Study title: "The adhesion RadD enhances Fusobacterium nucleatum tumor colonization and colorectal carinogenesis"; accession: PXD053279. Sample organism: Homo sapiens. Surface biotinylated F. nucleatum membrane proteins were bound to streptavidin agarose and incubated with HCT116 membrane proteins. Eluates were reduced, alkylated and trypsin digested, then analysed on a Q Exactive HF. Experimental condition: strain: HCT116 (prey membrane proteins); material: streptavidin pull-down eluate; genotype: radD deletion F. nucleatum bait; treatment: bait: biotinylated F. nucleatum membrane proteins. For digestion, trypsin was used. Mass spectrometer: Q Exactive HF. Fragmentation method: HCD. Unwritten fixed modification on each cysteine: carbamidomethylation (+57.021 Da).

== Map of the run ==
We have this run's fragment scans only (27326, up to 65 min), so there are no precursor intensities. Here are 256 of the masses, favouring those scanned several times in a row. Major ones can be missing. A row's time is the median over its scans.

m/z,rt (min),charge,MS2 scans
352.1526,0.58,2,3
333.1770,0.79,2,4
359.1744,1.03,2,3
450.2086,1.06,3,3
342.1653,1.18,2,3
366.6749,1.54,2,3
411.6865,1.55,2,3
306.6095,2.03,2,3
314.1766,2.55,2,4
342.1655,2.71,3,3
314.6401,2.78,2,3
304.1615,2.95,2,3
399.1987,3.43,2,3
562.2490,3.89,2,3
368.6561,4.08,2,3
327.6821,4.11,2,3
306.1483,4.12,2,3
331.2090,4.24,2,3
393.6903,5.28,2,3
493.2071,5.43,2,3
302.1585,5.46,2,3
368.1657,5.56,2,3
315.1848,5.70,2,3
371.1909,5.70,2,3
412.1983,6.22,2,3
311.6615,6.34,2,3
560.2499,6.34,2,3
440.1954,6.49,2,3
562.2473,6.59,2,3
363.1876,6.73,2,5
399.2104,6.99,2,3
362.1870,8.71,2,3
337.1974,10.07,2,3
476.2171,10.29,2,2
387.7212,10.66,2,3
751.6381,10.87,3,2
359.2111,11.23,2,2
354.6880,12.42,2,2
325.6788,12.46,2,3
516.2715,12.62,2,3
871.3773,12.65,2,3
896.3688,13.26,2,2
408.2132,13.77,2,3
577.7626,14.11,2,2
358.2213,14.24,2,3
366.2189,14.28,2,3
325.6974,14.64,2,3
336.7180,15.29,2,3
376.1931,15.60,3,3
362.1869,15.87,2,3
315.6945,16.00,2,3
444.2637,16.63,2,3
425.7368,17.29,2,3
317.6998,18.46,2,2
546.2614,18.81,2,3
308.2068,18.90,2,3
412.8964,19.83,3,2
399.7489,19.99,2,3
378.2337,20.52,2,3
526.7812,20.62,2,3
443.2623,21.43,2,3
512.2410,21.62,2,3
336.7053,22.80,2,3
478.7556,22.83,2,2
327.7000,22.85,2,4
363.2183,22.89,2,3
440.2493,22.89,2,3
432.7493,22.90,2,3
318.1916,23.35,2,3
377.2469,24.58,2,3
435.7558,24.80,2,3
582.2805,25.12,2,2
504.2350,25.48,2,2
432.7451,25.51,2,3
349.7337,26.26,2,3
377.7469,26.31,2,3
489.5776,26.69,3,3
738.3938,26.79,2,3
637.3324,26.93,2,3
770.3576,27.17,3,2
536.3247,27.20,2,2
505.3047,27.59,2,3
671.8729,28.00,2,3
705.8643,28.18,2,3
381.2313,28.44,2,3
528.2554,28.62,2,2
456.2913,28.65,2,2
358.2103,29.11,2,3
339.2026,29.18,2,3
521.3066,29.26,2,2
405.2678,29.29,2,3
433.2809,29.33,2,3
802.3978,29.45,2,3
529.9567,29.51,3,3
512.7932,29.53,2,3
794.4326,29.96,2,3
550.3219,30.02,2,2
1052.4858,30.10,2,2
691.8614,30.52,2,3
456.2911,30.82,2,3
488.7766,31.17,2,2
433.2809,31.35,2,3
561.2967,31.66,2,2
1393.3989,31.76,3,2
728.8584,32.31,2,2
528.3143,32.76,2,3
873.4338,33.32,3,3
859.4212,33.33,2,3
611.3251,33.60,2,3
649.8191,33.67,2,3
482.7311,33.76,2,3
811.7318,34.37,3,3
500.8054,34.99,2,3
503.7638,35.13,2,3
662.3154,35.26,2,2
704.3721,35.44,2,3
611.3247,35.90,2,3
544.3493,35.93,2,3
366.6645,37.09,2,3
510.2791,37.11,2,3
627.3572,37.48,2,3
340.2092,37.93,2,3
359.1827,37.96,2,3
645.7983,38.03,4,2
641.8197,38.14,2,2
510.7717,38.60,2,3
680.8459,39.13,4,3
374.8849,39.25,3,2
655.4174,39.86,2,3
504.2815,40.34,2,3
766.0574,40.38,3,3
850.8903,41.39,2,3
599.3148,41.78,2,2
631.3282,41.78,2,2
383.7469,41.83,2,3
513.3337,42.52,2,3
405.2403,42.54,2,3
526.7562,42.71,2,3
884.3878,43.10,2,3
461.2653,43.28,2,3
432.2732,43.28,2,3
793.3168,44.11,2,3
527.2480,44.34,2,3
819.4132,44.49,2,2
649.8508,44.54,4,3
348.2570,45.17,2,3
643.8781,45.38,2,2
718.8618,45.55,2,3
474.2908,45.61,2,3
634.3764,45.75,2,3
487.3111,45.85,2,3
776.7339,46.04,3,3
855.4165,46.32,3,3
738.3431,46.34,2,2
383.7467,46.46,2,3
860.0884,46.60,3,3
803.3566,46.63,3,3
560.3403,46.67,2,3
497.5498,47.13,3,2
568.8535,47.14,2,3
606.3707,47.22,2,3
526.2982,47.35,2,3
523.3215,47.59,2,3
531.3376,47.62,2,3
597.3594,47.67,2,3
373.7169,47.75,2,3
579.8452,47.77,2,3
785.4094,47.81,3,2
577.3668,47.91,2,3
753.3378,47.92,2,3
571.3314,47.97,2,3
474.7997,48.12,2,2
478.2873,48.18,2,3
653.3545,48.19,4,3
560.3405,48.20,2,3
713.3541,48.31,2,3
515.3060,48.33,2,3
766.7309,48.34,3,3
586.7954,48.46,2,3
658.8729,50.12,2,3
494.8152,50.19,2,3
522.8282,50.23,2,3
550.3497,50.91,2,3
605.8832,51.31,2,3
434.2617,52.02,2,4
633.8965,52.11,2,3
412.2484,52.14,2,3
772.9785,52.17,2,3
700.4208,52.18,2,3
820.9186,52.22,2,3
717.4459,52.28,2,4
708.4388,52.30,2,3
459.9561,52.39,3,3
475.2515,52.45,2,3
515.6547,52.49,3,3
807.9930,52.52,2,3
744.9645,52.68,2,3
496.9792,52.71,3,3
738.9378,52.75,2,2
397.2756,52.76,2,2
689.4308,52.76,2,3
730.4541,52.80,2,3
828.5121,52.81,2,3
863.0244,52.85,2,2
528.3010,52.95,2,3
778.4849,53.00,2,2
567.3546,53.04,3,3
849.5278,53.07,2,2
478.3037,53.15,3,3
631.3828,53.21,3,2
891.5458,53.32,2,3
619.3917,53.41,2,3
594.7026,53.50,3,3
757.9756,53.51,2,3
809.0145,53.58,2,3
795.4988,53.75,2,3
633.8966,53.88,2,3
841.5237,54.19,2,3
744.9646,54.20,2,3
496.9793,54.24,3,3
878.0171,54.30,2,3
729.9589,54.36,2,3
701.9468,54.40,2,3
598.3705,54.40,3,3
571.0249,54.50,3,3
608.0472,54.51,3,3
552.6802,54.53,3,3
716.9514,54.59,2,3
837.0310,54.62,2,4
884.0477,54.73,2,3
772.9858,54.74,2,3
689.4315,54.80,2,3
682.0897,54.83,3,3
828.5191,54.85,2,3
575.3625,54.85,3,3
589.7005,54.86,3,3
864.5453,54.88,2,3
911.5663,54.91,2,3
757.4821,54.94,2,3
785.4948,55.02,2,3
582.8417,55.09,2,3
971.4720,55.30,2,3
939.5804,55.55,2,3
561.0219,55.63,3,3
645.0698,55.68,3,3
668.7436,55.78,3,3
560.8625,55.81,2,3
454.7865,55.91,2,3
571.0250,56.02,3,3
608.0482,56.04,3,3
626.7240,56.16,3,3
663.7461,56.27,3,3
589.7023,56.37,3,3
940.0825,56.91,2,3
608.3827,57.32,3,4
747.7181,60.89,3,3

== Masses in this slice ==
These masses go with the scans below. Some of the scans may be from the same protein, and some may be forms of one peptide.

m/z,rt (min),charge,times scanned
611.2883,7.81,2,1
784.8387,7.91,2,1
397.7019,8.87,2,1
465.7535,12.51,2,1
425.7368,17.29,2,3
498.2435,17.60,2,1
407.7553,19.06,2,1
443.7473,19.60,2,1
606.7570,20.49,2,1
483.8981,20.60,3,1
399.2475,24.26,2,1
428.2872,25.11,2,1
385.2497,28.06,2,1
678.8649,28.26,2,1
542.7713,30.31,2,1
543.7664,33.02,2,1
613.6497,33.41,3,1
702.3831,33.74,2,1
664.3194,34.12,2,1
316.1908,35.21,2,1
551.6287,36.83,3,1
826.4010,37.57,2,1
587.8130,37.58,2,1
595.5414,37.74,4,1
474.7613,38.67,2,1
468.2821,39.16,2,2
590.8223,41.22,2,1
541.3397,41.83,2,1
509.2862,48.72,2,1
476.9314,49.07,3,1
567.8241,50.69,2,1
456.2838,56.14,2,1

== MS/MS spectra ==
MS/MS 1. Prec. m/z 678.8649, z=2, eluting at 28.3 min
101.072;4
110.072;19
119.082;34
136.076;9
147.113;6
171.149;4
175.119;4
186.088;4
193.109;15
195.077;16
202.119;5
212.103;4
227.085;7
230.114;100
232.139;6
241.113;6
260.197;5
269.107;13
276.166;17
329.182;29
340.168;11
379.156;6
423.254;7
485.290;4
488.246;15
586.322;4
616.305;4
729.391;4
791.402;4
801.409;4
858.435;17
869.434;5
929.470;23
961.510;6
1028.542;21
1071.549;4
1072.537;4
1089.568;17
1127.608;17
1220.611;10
Annotation:
mz,ion
147.11,y1 +K
260.20,y2 +I
586.32,y4 +YY
801.41,y6 +TN
858.44,y7 +G
929.47,y8 +A
1028.54,y9 +V
1127.61,y10 +V
230.11,b2 +TQ
329.18,b3 +V
212.10,b2-H2O
202.12,a2
101.07,imm Q
136.08,imm Y
Likeliest peptide: TQVVAGTNYYIK
Reliability: confident, 99%
From: Cystatin-A (CSTA, P01040)

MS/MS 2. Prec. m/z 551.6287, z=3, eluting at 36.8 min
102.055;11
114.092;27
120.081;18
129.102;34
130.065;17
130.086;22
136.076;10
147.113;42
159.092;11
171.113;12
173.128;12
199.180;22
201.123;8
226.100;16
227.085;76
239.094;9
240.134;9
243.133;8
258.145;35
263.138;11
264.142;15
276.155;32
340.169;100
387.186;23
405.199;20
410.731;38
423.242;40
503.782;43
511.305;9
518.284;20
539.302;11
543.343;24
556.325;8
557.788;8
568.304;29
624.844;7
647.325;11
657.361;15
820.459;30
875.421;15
Annotation:
mz,ion
147.11,y1 +K
276.16,y2 +E
405.20,y3 +E
518.28,y4 +L
568.30,b10(2+)
624.84,b11(2+) +L
129.10,y1-H2O
130.09,y1-NH3
258.15,y2-H2O
387.19,y3-H2O
199.18,a2
102.06,imm E
136.08,imm Y
159.09,imm W
Likeliest peptide: LLGWYMVKSGLEEK
Reliability: probable, 85%
From: Heme A synthase COX15 (COX15, Q7KZN9)

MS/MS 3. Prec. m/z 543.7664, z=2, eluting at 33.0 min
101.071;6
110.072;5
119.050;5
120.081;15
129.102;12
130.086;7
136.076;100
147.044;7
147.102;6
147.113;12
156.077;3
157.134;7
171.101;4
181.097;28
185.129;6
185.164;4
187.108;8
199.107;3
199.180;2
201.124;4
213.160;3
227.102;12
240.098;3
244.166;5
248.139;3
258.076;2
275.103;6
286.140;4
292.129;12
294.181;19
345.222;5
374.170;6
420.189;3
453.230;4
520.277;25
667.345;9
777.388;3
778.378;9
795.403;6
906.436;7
Annotation:
mz,ion
147.11,y1 +K
294.18,y2 +F
520.28,y4 +PE
667.35,y5 +F
795.40,y6 +Q
292.13,b2 +YQ
420.19,b3 +Q
129.10,y1-H2O
130.09,y1-NH3
777.39,y6-H2O
778.38,y6-NH3
906.44,y7-NH3
453.23,y7-H2O(2+)
275.10,b2-NH3
199.11,internal PE-CO
227.10,internal PE
374.17,internal FPE
101.07,imm Q
120.08,imm F
136.08,imm Y
Likeliest peptide: YQQFPEFK
Reliability: confident, 99%
From: Heme A synthase COX15 (COX15, Q7KZN9)

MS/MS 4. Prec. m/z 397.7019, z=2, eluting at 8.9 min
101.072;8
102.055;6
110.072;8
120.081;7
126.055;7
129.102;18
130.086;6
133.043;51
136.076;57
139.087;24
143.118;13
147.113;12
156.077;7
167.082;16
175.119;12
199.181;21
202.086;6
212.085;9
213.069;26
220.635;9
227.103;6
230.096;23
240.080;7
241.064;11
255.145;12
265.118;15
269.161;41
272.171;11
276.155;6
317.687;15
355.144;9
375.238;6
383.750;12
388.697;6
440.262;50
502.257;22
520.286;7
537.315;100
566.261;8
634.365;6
Annotation:
mz,ion
175.12,y1 +R
272.17,y2 +P
440.26,y4 +PA
220.64,y4(2+)
537.32,y5 +P
269.16,y5(2+)
634.37,y6 +P
317.69,y6(2+)
355.14,b3 +CPP
255.15,y2-NH3
520.29,y5-NH3
240.08,b2-H2O
133.04,a1
230.10,a2
388.70,precursor-H2O(2+)
Likeliest peptide: CPPPAPR
Reliability: confident, 98%
From: Keratinocyte proline-rich protein (KPRP, Q5T749) (or a close relative), a common contaminant

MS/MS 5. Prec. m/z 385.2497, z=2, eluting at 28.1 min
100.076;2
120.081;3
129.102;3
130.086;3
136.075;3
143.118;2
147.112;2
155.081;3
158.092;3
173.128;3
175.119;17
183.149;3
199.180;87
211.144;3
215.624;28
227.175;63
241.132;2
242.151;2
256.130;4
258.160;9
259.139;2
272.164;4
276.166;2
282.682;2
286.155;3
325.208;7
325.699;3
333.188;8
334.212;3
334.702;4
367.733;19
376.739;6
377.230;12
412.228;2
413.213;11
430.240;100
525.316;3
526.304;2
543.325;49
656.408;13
Annotation:
mz,ion
175.12,y1 +R
276.17,y2 +T
333.19,y3 +G
430.24,y4 +P
215.62,y4(2+)
543.33,y5 +L
272.16,y5(2+)
656.41,y6 +L
227.18,b2 +LL
158.09,y1-NH3
259.14,y2-NH3
412.23,y4-H2O
413.21,y4-NH3
525.32,y5-H2O
199.18,a2
376.74,precursor-NH3(2+)
155.08,internal PG
183.15,internal LP-CO
211.14,internal LP
256.13,internal PGT
Likeliest peptide: LLLPGTR
Reliability: confident, 98%
From: Mitochondrial mRNA pseudouridine synthase RPUSD3 (RPUSD3, Q6P087)

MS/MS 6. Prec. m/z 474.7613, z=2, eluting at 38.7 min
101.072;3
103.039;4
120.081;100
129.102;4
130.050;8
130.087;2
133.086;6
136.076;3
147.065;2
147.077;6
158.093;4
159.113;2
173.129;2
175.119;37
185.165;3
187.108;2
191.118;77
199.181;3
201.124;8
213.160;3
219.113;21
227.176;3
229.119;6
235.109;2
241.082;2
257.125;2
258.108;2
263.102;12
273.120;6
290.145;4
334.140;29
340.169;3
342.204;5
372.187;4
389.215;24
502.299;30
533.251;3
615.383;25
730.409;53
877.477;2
Annotation:
mz,ion
175.12,y1 +R
290.15,y2 +D
389.22,y3 +V
502.30,y4 +I
615.38,y5 +L
730.41,y6 +D
877.48,y7 +F
219.11,b2 +AF
334.14,b3 +D
158.09,y1-NH3
273.12,y2-NH3
372.19,y3-NH3
191.12,a2
185.17,internal IV-CO
199.18,internal LI-CO
201.12,internal DL-CO
213.16,internal IV
227.18,internal LI
229.12,internal DL
235.11,internal FD-CO
263.10,internal FD
342.20,internal DLI
120.08,imm F
Likeliest peptide: AFDLIVDR
Reliability: confident, 99%
From: NADH dehydrogenase [ubiquinone] 1 beta subcomplex subunit 10 (NDUFB10, O96000)

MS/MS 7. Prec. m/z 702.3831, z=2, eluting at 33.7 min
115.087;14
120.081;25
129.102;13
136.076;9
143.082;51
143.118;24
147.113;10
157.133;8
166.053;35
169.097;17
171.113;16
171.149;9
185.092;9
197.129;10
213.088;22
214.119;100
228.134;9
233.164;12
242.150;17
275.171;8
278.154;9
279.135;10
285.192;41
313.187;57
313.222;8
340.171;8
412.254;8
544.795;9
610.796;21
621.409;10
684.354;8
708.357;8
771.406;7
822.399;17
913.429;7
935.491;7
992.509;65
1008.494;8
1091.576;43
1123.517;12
Annotation:
mz,ion
147.11,y1 +K
278.15,y2 +M
708.36,y6
822.40,y7 +N
935.49,y8 +I
992.51,y9 +G
1091.58,y10 +V
143.08,b2 +AA
214.12,b3 +A
313.19,b4 +V
412.25,b5 +V
129.10,y1-H2O
115.09,a2
285.19,a4
143.12,internal AV-CO
171.11,internal AV
228.13,internal IN
242.15,internal AAV
Likeliest peptide: AAAVVGINSETIMK
Reliability: confident, 99%
From: Bifunctional methylenetetrahydrofolate dehydrogenase/cyclohydrolase, mitochondrial (MTHFD2, P13995)

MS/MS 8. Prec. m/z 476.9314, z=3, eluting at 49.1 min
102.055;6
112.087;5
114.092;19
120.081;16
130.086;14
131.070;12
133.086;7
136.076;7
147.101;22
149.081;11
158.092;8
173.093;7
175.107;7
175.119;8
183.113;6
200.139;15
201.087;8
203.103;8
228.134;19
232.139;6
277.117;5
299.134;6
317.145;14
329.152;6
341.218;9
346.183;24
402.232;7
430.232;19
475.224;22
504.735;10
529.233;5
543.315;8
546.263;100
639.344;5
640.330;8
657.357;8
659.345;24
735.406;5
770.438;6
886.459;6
Annotation:
mz,ion
175.12,y1 +R
232.14,y2 +G
346.18,y3 +N
475.22,y4 +E
546.26,y5 +A
659.35,y6 +L
203.10,b2 +TT
317.15,b3 +N
430.23,b4 +L
543.32,b5 +I
657.36,b6 +N
770.44,b7 +L
158.09,y1-NH3
329.15,y3-NH3
529.23,y5-NH3
299.13,b3-H2O
639.34,b6-H2O
640.33,b6-NH3
175.11,a2
402.23,a4
173.09,internal AE-CO
200.14,internal NL-CO
201.09,internal AE
228.13,internal NL
341.22,internal NLI
102.06,imm E
112.09,imm R-NH3
Likeliest peptide: TTNLINLLAENGR
Reliability: confident, 99%
From: ATP synthase peripheral stalk subunit OSCP, mitochondrial (ATP5PO, P48047)

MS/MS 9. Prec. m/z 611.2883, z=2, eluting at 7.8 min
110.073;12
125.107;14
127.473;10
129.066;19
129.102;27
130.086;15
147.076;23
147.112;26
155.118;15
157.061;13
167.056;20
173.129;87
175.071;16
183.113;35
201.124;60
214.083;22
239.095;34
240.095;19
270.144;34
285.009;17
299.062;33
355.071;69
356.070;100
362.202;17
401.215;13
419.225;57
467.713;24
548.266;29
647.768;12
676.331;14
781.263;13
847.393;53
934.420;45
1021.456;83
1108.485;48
Annotation:
mz,ion
147.11,y1 +K
362.20,y3 +SQ
419.23,y4 +G
548.27,y5 +E
676.33,y6 +Q
847.39,y8 +GN
934.42,y9 +S
467.71,y9(2+)
1021.46,y10 +S
1108.49,y11 +S
201.12,b2 +LS
129.10,y1-H2O
130.09,y1-NH3
401.22,y4-H2O
183.11,b2-H2O
270.14,b3-H2O
173.13,a2
147.08,internal SS-CO
157.06,internal SS-H2O
175.07,internal SS
Likeliest peptide: LSSSGNQEGSQK
Reliability: confident, 99%
From: Filaggrin-2 (FLG2, Q5D862), a common contaminant

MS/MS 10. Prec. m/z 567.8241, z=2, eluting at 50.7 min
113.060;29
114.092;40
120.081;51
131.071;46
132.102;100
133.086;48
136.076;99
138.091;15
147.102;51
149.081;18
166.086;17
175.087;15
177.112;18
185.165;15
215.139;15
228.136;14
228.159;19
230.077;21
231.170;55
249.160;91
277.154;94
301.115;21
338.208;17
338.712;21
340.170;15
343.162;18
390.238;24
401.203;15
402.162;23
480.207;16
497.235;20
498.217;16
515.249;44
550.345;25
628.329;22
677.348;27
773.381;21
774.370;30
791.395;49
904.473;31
Annotation:
mz,ion
132.10,y1 +L
231.17,y2 +V
277.15,b2 +IY
390.24,b3 +L
677.35,b6 +TAD
791.40,b7 +N
904.47,b8 +L
114.09,y1-H2O
773.38,b7-H2O
774.37,b7-NH3
249.16,a2
215.14,internal LT
228.14,internal NL
230.08,internal DN
301.12,internal ADN
343.16,internal DNL
401.20,internal LTAD
402.16,internal TADN
136.08,imm Y
Likeliest peptide: IYLTADNLVL
Reliability: confident, 99%
From: Prohibitin-2 (PHB2, Q99623)

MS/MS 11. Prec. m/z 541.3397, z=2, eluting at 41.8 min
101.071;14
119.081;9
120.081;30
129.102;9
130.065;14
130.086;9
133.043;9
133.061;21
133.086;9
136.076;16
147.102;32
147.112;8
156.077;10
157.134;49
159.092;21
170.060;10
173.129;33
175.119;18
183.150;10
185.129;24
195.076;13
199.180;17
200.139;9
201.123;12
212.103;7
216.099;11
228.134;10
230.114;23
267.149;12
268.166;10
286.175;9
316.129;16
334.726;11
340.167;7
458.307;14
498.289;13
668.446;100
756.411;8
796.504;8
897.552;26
Annotation:
mz,ion
175.12,y1 +R
458.31,y4 +GLL
668.45,y6 +PL
334.73,y6(2+)
796.50,y7 +Q
897.55,y8 +T
185.13,b2 +AL
286.18,b3 +T
268.17,b3-H2O
157.13,a2
101.07,imm Q
Likeliest peptide: ALTQPLGLLR
Reliability: probable, 85%
From: Myeloid-associated differentiation marker (MYADM, Q96S97)

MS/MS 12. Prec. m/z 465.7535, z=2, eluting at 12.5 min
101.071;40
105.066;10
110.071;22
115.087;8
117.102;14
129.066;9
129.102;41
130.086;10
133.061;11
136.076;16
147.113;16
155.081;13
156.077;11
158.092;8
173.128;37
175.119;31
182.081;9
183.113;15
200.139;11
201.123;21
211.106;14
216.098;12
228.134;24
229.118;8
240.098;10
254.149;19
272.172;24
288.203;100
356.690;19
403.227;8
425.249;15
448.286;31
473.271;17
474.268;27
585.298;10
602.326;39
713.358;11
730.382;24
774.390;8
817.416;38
Annotation:
mz,ion
175.12,y1 +R
288.20,y2 +L
403.23,y3 +D
474.27,y4 +A
602.33,y5 +Q
730.38,y6 +Q
817.42,y7 +S
201.12,b2 +LS
158.09,y1-NH3
585.30,y5-NH3
713.36,y6-NH3
356.69,y6-H2O(2+)
183.11,b2-H2O
173.13,a2
216.10,internal SQ
229.12,internal DL
101.07,imm Q
Likeliest peptide: LSQQADLR
Reliability: confident, 99%
From: Dolichyl-diphosphooligosaccharide--protein glycosyltransferase subunit 2 (RPN2, P04844)

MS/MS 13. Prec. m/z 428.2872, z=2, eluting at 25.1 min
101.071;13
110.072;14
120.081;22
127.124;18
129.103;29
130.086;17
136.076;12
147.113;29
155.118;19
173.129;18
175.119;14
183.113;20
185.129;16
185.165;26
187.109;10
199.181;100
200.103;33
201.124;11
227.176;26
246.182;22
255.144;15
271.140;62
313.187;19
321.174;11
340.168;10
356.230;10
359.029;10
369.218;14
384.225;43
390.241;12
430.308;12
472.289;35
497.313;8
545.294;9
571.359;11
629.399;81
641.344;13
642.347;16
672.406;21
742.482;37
Annotation:
mz,ion
147.11,y1 +K
430.31,y4 +GLI
629.40,y6 +AQ
742.48,y7 +L
227.18,b2 +LL
129.10,y1-H2O
130.09,y1-NH3
199.18,a2
313.19,internal LAQ
101.07,imm Q
Likeliest peptide: LLAQGLIK
Reliability: unlikely, 35%
Not ruled out: IIAQGLIK (unlikely, 35%); LLGNLVVK (unlikely, 10%)
From: Leucine--tRNA ligase, mitochondrial (LARS2, Q15031) (or a close relative), if the peptide is right

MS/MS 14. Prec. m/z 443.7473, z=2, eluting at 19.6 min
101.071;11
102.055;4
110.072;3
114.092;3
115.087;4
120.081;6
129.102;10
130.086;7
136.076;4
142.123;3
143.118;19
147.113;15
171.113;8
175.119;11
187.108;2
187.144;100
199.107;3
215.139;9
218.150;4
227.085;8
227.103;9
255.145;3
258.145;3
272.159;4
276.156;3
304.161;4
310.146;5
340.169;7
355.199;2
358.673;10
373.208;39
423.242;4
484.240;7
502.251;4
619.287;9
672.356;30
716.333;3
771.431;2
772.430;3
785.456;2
Annotation:
mz,ion
147.11,y1 +K
276.16,y2 +E
373.21,y3 +P
502.25,y4 +E
672.36,y6 +GI
215.14,b2 +TL
272.16,b3 +G
129.10,y1-H2O
130.09,y1-NH3
258.15,y2-H2O
355.20,y3-H2O
484.24,y4-H2O
187.14,a2
143.12,internal LG-CO
171.11,internal LG
199.11,internal EP-CO
227.10,internal EP
102.06,imm E
Likeliest peptide: TLGIEPEK
Reliability: confident, 99%
From: THUMP domain-containing protein 1 (THUMPD1, Q9NXG2)

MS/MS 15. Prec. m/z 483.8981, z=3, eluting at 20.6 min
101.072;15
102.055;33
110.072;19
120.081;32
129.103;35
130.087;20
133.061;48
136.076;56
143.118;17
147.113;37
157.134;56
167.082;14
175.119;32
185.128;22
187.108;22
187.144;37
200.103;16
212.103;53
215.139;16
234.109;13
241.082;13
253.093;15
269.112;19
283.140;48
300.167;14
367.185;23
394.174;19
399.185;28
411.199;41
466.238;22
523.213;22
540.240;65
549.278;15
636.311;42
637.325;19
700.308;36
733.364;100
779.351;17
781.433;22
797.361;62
Annotation:
mz,ion
175.12,y1 +R
466.24,y3 +YQ
700.31,y5 +SM(+15.99)
797.36,y6 +P
399.19,y6(2+)
212.10,b2 +PN
283.14,b3 +A
411.20,b4 +Q
540.24,b5 +E
549.28,y4-CH4SO
636.31,y5-CH4SO
733.36,y6-CH4SO
779.35,y6-H2O
367.19,y6-CH4SO(2+)
394.17,b4-NH3
523.21,b5-NH3
200.10,internal AQ
101.07,imm Q
102.06,imm E
136.08,imm Y
Likeliest peptide: PNAQELPSM(+15.99)YQR
Reliability: confident, 99%
From: Prohibitin-2 (PHB2, Q99623)

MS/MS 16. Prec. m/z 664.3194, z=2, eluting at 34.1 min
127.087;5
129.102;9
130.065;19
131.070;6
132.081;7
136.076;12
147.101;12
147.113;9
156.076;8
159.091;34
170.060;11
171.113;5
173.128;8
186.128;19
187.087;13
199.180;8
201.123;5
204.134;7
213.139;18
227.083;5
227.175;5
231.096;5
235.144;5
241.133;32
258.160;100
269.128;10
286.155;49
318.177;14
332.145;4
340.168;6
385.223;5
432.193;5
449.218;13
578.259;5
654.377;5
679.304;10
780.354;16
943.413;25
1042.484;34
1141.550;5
Annotation:
mz,ion
147.11,y1 +K
204.13,y2 +G
318.18,y3 +N
449.22,y4 +M
578.26,y5 +E
679.30,y6 +T
780.35,y7 +T
943.41,y8 +Y
1042.48,y9 +V
1141.55,y10 +V
286.16,b2 +WV
385.22,b3 +V
129.10,y1-H2O
432.19,y4-NH3
258.16,a2
231.10,internal TE
332.15,internal TTE
136.08,imm Y
159.09,imm W
Likeliest peptide: WVVYTTEMNGK
Reliability: confident, 99%
From: NADH dehydrogenase [ubiquinone] 1 alpha subcomplex subunit 12 (NDUFA12, Q9UI09)

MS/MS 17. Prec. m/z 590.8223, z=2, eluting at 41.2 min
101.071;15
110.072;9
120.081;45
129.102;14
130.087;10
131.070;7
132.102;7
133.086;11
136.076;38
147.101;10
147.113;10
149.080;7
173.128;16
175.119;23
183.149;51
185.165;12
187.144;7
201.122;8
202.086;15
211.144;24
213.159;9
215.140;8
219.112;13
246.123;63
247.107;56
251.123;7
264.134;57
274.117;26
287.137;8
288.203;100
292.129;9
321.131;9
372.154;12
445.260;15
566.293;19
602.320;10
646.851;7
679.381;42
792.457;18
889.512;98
Annotation:
mz,ion
175.12,y1 +R
288.20,y2 +I
566.29,y4 +YD
679.38,y5 +I
792.46,y6 +I
889.51,y7 +P
445.26,y7(2+)
292.13,b2 +QY
274.12,b2-H2O
372.15,b3-NH3
101.07,a1
264.13,a2
183.15,internal PI-CO
211.14,internal PI
602.32,internal PIIYD
136.08,imm Y
Likeliest peptide: QYPIIYDIR
Reliability: confident, 99%
From: Prohibitin-2 (PHB2, Q99623)

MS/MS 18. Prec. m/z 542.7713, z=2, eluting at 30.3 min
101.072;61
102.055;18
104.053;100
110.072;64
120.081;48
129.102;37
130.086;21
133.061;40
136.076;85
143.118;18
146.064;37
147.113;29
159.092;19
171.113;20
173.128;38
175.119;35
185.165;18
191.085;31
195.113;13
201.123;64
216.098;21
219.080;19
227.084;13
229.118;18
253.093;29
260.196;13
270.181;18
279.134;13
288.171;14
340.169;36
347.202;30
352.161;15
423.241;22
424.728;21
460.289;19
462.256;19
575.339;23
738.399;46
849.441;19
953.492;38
Annotation:
mz,ion
147.11,y1 +K
260.20,y2 +L
462.26,y4 +DS
575.34,y5 +L
288.17,y5(2+)
738.40,y6 +Y
953.49,y8 +SQ
219.08,b2 +MS
129.10,y1-H2O
130.09,y1-NH3
849.44,y7-NH3
424.73,y7-H2O(2+)
191.09,a2
101.07,imm Q
104.05,imm M
136.08,imm Y
Likeliest peptide: MSQYLDSLK
Reliability: confident, 98%
From: NADH-cytochrome b5 reductase 1 (CYB5R1, Q9UHQ9)

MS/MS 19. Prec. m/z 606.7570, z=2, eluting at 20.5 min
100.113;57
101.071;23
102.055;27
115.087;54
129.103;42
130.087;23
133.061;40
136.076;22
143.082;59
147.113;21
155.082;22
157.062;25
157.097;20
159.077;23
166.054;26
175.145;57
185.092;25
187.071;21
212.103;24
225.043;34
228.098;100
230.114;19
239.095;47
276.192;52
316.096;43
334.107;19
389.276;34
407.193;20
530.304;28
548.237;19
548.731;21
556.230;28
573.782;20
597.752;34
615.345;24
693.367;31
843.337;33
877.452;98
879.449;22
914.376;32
Annotation: nothing assigned
Likeliest peptide: no reliable match

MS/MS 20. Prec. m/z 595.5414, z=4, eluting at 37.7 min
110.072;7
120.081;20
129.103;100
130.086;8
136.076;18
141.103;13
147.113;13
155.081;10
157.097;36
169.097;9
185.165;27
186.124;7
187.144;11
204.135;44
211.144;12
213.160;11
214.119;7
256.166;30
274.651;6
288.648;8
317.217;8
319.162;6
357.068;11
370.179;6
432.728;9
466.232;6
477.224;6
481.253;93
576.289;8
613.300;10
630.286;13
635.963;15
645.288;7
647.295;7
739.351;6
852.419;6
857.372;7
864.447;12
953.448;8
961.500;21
Annotation: nothing assigned
Likeliest peptide: no confident match

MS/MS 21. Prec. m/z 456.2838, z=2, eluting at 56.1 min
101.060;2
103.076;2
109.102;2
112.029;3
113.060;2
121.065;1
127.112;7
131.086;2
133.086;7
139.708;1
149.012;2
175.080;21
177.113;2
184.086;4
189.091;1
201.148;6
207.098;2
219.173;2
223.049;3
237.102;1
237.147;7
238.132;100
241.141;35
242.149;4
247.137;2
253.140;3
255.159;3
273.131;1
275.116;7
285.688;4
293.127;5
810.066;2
Annotation: nothing assigned
Likeliest peptide: no confident match

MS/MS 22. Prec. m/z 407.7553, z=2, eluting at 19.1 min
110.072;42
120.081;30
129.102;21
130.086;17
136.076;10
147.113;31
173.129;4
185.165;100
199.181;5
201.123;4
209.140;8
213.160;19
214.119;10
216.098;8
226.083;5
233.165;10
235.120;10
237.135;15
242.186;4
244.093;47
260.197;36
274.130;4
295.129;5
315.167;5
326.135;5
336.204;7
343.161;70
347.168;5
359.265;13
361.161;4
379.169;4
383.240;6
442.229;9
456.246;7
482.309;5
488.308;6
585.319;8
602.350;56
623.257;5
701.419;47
Annotation:
mz,ion
147.11,y1 +K
260.20,y2 +L
359.27,y3 +V
488.31,y4 +E
602.35,y5 +N
701.42,y6 +V
213.16,b2 +IV
456.25,b4 +NE
129.10,y1-H2O
130.09,y1-NH3
242.19,y2-H2O
585.32,y5-NH3
185.17,a2
214.12,internal VN
216.10,internal NE-CO
226.08,internal NE-H2O
244.09,internal NE
343.16,internal VNE
442.23,internal VNEV
Likeliest peptide: IVNEVLK
Reliability: confident, 99%
From: Prohibitin-2 (PHB2, Q99623) (or a close relative)

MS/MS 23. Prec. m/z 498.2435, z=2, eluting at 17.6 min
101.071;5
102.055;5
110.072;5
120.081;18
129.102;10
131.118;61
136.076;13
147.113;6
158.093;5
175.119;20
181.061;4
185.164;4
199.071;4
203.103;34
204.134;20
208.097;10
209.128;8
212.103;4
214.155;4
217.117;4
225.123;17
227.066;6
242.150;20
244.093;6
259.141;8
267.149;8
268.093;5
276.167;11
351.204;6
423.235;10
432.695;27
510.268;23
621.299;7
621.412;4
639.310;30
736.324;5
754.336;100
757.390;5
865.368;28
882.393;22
Annotation:
mz,ion
175.12,y1 +R
276.17,y2 +T
423.24,y3 +F
510.27,y4 +S
639.31,y5 +E
754.34,y6 +D
882.39,y7 +Q
242.15,b2 +LQ
158.09,y1-NH3
259.14,y2-NH3
621.30,y5-H2O
736.32,y6-H2O
865.37,y7-NH3
432.70,y7-H2O(2+)
225.12,b2-NH3
214.16,a2
244.09,internal QD
101.07,imm Q
102.06,imm E
120.08,imm F
Likeliest peptide: LQDESFTR
Reliability: confident, 99%
From: Prohibitin-2 (PHB2, Q99623)

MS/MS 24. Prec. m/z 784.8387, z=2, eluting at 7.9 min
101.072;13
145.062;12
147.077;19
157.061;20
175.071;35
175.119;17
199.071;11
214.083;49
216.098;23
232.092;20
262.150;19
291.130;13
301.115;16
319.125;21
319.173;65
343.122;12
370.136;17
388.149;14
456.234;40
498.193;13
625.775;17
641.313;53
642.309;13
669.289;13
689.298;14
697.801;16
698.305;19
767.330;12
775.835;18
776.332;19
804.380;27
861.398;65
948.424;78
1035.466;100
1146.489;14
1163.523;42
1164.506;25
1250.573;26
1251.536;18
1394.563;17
Annotation:
mz,ion
175.12,y1 +R
262.15,y2 +S
319.17,y3 +G
456.23,y4 +H
641.31,y6 +GQ
804.38,y7 +Y
861.40,y8 +G
948.42,y9 +S
1035.47,y10 +S
1163.52,y11 +Q
1250.57,y12 +S
625.78,y12(2+)
669.29,y13(2+) +S
697.80,y14(2+) +G
175.07,b2 +SS
232.09,b3 +G
319.13,b4 +S
1394.56,b15
1146.49,y11-NH3
689.30,y14-NH3(2+)
157.06,b2-H2O
214.08,b3-H2O
301.12,b4-H2O
388.15,b5-H2O
147.08,a2
291.13,a4
775.84,precursor-H2O(2+)
776.33,precursor-NH3(2+)
145.06,internal SG
216.10,internal SQ
101.07,imm Q
698.31,y14(2+) iso1
Likeliest peptide: SSGSSQSSGYGQHGSR
Reliability: confident, 99%
From: Filaggrin-2 (FLG2, Q5D862), a common contaminant

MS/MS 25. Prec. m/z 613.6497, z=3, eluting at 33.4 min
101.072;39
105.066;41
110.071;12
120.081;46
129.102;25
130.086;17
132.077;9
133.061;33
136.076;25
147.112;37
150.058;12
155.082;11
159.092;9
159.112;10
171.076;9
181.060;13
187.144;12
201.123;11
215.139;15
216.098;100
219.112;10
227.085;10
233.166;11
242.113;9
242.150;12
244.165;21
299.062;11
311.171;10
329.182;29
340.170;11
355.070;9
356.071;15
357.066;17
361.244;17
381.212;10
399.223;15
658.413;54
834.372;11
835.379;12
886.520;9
Annotation: nothing assigned
Likeliest peptide: unidentified

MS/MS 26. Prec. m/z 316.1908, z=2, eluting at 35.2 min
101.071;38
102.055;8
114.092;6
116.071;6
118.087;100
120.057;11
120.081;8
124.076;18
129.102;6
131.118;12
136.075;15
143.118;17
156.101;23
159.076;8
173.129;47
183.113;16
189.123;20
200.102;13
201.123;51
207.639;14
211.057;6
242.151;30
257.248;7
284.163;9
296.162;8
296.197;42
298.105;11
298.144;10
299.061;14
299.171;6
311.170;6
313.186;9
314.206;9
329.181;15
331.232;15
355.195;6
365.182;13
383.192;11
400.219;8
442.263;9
Annotation: nothing assigned
Likeliest peptide: no peptide assigned

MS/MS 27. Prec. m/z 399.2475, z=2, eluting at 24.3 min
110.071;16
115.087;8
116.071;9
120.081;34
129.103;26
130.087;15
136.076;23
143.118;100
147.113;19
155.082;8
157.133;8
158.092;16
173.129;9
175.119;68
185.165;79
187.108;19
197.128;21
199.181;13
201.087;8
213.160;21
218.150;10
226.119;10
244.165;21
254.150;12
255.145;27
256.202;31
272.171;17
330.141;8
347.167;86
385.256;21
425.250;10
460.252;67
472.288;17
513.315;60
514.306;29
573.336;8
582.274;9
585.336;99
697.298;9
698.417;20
Annotation:
mz,ion
175.12,y1 +R
272.17,y2 +P
385.26,y3 +I
585.34,y5 +AE
698.42,y6 +L
213.16,b2 +VL
158.09,y1-NH3
255.15,y2-NH3
185.17,a2
256.20,a3
Likeliest peptide: VLAEIPR
Reliability: confident, 99%
From: RelA-associated inhibitor (PPP1R13L, Q8WUF5) (or a close relative)

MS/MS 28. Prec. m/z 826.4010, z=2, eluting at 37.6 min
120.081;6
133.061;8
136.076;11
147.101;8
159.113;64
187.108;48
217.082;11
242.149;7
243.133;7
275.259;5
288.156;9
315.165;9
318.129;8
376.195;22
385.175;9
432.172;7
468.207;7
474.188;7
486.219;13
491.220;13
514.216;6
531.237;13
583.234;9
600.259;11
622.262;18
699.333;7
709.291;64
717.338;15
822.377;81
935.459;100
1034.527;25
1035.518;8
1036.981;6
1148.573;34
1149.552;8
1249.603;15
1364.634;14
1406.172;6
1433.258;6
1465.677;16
Annotation:
mz,ion
376.20,y3 +NSR
491.22,y4 +D
622.26,y5 +M
709.29,y6 +S
822.38,y7 +L
935.46,y8 +I
1034.53,y9 +V
1148.57,y10 +N
1249.60,y11 +T
1364.63,y12 +D
1465.68,y13 +T
187.11,b2 +SV
288.16,b3 +T
717.34,b7
474.19,y4-NH3
385.18,b4-H2O
486.22,b5-H2O
600.26,b6-H2O
699.33,b7-H2O
159.11,a2
217.08,internal TD
315.17,internal TNV
318.13,internal TDT
432.17,internal TDTN
Likeliest peptide: SVTDTNVILSMDNSR
Reliability: confident, 99%
From: Keratin, type II cytoskeletal 2 epidermal (KRT2, P35908) (or a close relative), a common contaminant

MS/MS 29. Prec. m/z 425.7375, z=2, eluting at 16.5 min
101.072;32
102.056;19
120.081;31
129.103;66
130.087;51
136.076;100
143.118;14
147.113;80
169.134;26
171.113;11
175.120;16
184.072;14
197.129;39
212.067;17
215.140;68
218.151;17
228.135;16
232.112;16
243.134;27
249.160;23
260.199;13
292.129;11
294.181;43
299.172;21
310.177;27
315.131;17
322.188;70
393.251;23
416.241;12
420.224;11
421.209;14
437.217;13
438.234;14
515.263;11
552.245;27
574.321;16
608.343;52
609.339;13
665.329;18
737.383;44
Annotation:
mz,ion
147.11,y1 +K
310.18,y2 +Y
438.23,y3 +Q
608.34,y5 +AV
737.38,y6 +E
243.13,b2 +LE
129.10,y1-H2O
130.09,y1-NH3
420.22,y3-H2O
421.21,y3-NH3
215.14,a2
143.12,internal AV-CO
171.11,internal AV
228.14,internal VQ
292.13,internal QY
299.17,internal AVQ
101.07,imm Q
102.06,imm E
136.08,imm Y
Likeliest peptide: LEAVQYK
Reliability: probable, 90%
From: Cystatin-A (CSTA, P01040)

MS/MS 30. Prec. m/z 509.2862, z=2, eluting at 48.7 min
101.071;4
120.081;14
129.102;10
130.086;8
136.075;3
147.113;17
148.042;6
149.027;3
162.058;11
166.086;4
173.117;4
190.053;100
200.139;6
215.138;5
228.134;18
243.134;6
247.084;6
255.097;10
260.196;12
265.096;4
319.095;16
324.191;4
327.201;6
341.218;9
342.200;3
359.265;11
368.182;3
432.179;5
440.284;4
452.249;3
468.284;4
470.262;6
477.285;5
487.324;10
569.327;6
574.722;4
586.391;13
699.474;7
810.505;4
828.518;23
Annotation:
mz,ion
147.11,y1 +K
260.20,y2 +L
359.27,y3 +V
487.32,y4 +Q
586.39,y5 +V
699.47,y6 +L
828.52,y7 +E
190.05,b1 +(+42.01)-M(+15.99)
319.10,b2 +E
432.18,b3 +L
129.10,y1-H2O
130.09,y1-NH3
810.51,y7-H2O
255.10,b2-CH4SO
368.18,b3-CH4SO
162.06,a1
477.29,precursor-CH4SO(2+)
200.14,internal VQ-CO
215.14,internal EL-CO
228.13,internal VQ
243.13,internal EL
324.19,internal ELV-H2O
327.20,internal VQV
341.22,internal LVQ
342.20,internal ELV
440.28,internal LVQV
470.26,internal ELVQ
101.07,imm Q
Likeliest peptide: (+42.01)-M(+15.99)ELVQVLK
Reliability: confident, 99%
From: NADH dehydrogenase [ubiquinone] 1 alpha subcomplex subunit 12 (NDUFA12, Q9UI09)

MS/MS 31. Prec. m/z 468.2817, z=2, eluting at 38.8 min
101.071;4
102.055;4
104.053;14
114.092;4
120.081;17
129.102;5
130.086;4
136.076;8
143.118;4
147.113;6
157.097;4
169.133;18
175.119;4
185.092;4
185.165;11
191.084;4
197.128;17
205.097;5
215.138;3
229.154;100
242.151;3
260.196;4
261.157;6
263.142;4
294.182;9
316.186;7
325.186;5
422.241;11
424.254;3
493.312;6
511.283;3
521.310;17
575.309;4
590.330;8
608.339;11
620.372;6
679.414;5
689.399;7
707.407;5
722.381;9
Annotation:
mz,ion
229.15,y2 +PL
316.19,y3 +S
197.13,b2 +VP
294.18,b3 +P
521.31,b5 +VQ
620.37,b6 +V
707.41,b7 +S
114.09,y1-H2O
689.40,b7-H2O
169.13,a2
493.31,a5
679.41,a7
157.10,internal SP-CO
185.09,internal SP
325.19,internal PVQ
422.24,internal PPVQ
424.25,internal PVQV
511.28,internal PVQVS
608.34,internal PPVQVS
101.07,imm Q
Likeliest peptide: VPPVQVSPL
Reliability: confident, 98%
From: ATP synthase F(0) complex subunit e, mitochondrial (ATP5ME, P56385)

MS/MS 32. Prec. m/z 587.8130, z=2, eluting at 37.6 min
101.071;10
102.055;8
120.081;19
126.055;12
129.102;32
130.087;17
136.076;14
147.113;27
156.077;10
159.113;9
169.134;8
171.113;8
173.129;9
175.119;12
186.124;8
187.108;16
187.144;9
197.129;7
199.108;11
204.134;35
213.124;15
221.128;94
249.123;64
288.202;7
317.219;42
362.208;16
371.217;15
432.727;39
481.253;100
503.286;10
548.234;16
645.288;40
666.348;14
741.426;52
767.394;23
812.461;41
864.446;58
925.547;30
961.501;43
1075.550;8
Annotation:
mz,ion
147.11,y1 +K
1075.55,y9
187.11,b2 +VS
129.10,y1-H2O
130.09,y1-NH3
159.11,a2
102.06,imm E
Likeliest peptide: VSEEIEDIIK
Reliability: likely, 65%
From: Gamma-glutamylcyclotransferase (GGCT, O75223), if the peptide is right
Likely interfering peptide: TFIAPVQELR/2 at m/z 587.33, with y1 175.12, b2 249.12, y2 288.20, b3 362.21, y6 741.43, y7 812.46, y8 925.55

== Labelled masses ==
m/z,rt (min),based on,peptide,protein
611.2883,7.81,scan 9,LSSSGNQEGSQK,"FLG2, a contaminant"
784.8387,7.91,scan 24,SSGSSQSSGYGQHGSR,"FLG2, a contaminant"
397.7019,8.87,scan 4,CPPPAPR,"KPRP (or a close relative), a contaminant"
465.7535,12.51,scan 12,LSQQADLR,RPN2
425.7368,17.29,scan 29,LEAVQYK,CSTA
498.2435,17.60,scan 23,LQDESFTR,PHB2
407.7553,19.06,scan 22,IVNEVLK,PHB2 (or a close relative)
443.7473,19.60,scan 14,TLGIEPEK,THUMPD1
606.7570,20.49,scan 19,no label,-
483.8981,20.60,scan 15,PNAQELPSM(+15.99)YQR,PHB2
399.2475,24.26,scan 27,VLAEIPR,PPP1R13L (or a close relative)
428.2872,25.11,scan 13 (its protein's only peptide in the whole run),LLAQGLIK (only a guess),"LARS2 (or a close relative), if the peptide is right (rests on one peptide)"
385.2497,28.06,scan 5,LLLPGTR,RPUSD3
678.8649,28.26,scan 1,TQVVAGTNYYIK,CSTA
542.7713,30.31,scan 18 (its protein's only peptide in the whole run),MSQYLDSLK,CYB5R1 (rests on one peptide)
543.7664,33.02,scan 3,YQQFPEFK,COX15
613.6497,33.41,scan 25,no label,-
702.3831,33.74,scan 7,AAAVVGINSETIMK,MTHFD2
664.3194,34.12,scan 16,WVVYTTEMNGK,NDUFA12
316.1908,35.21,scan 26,no label,-
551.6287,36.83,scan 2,LLGWYMVKSGLEEK,COX15
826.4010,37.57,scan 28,SVTDTNVILSMDNSR,"KRT2 (or a close relative), a contaminant"
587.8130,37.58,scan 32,VSEEIEDIIK (uncertain),"GGCT, if the peptide is right"
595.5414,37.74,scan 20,no label,-
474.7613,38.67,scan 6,AFDLIVDR,NDUFB10
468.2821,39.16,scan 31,VPPVQVSPL,ATP5ME
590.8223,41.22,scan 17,QYPIIYDIR,PHB2
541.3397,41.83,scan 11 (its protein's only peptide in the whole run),ALTQPLGLLR,MYADM (rests on one peptide)
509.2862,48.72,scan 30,(+42.01)-M(+15.99)ELVQVLK,NDUFA12
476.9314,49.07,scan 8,TTNLINLLAENGR,ATP5PO
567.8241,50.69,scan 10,IYLTADNLVL,PHB2
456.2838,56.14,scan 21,no label,-

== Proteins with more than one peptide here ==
- Scans 1 and 29: 2 peptides of Cystatin-A (CSTA, P01040). These scans cover residues 38-56 of its 98 residues.
- Scans 2 and 3: 2 peptides of Heme A synthase COX15 (COX15, Q7KZN9). These scans cover residues 124-131 and 196-209 of its 410 residues.
- Scans 9 and 24: 2 peptides of Filaggrin-2 (FLG2, Q5D862), a common contaminant. These scans cover residues 168-179 and 622-637 of its 2391 residues.
- Scans 10, 15, 17, 22 and 23: 5 peptides of Prohibitin-2 (PHB2, Q99623). These scans cover residues 76-84, 112-123, 136-142, 271-280 and 282-289 of its 299 residues. 1 of the peptides could also come from a close relative.
- Scans 16 and 30: 2 peptides of NADH dehydrogenase [ubiquinone] 1 alpha subcomplex subunit 12 (NDUFA12, Q9UI09). These scans cover residues 1-8 and 61-71 of its 145 residues.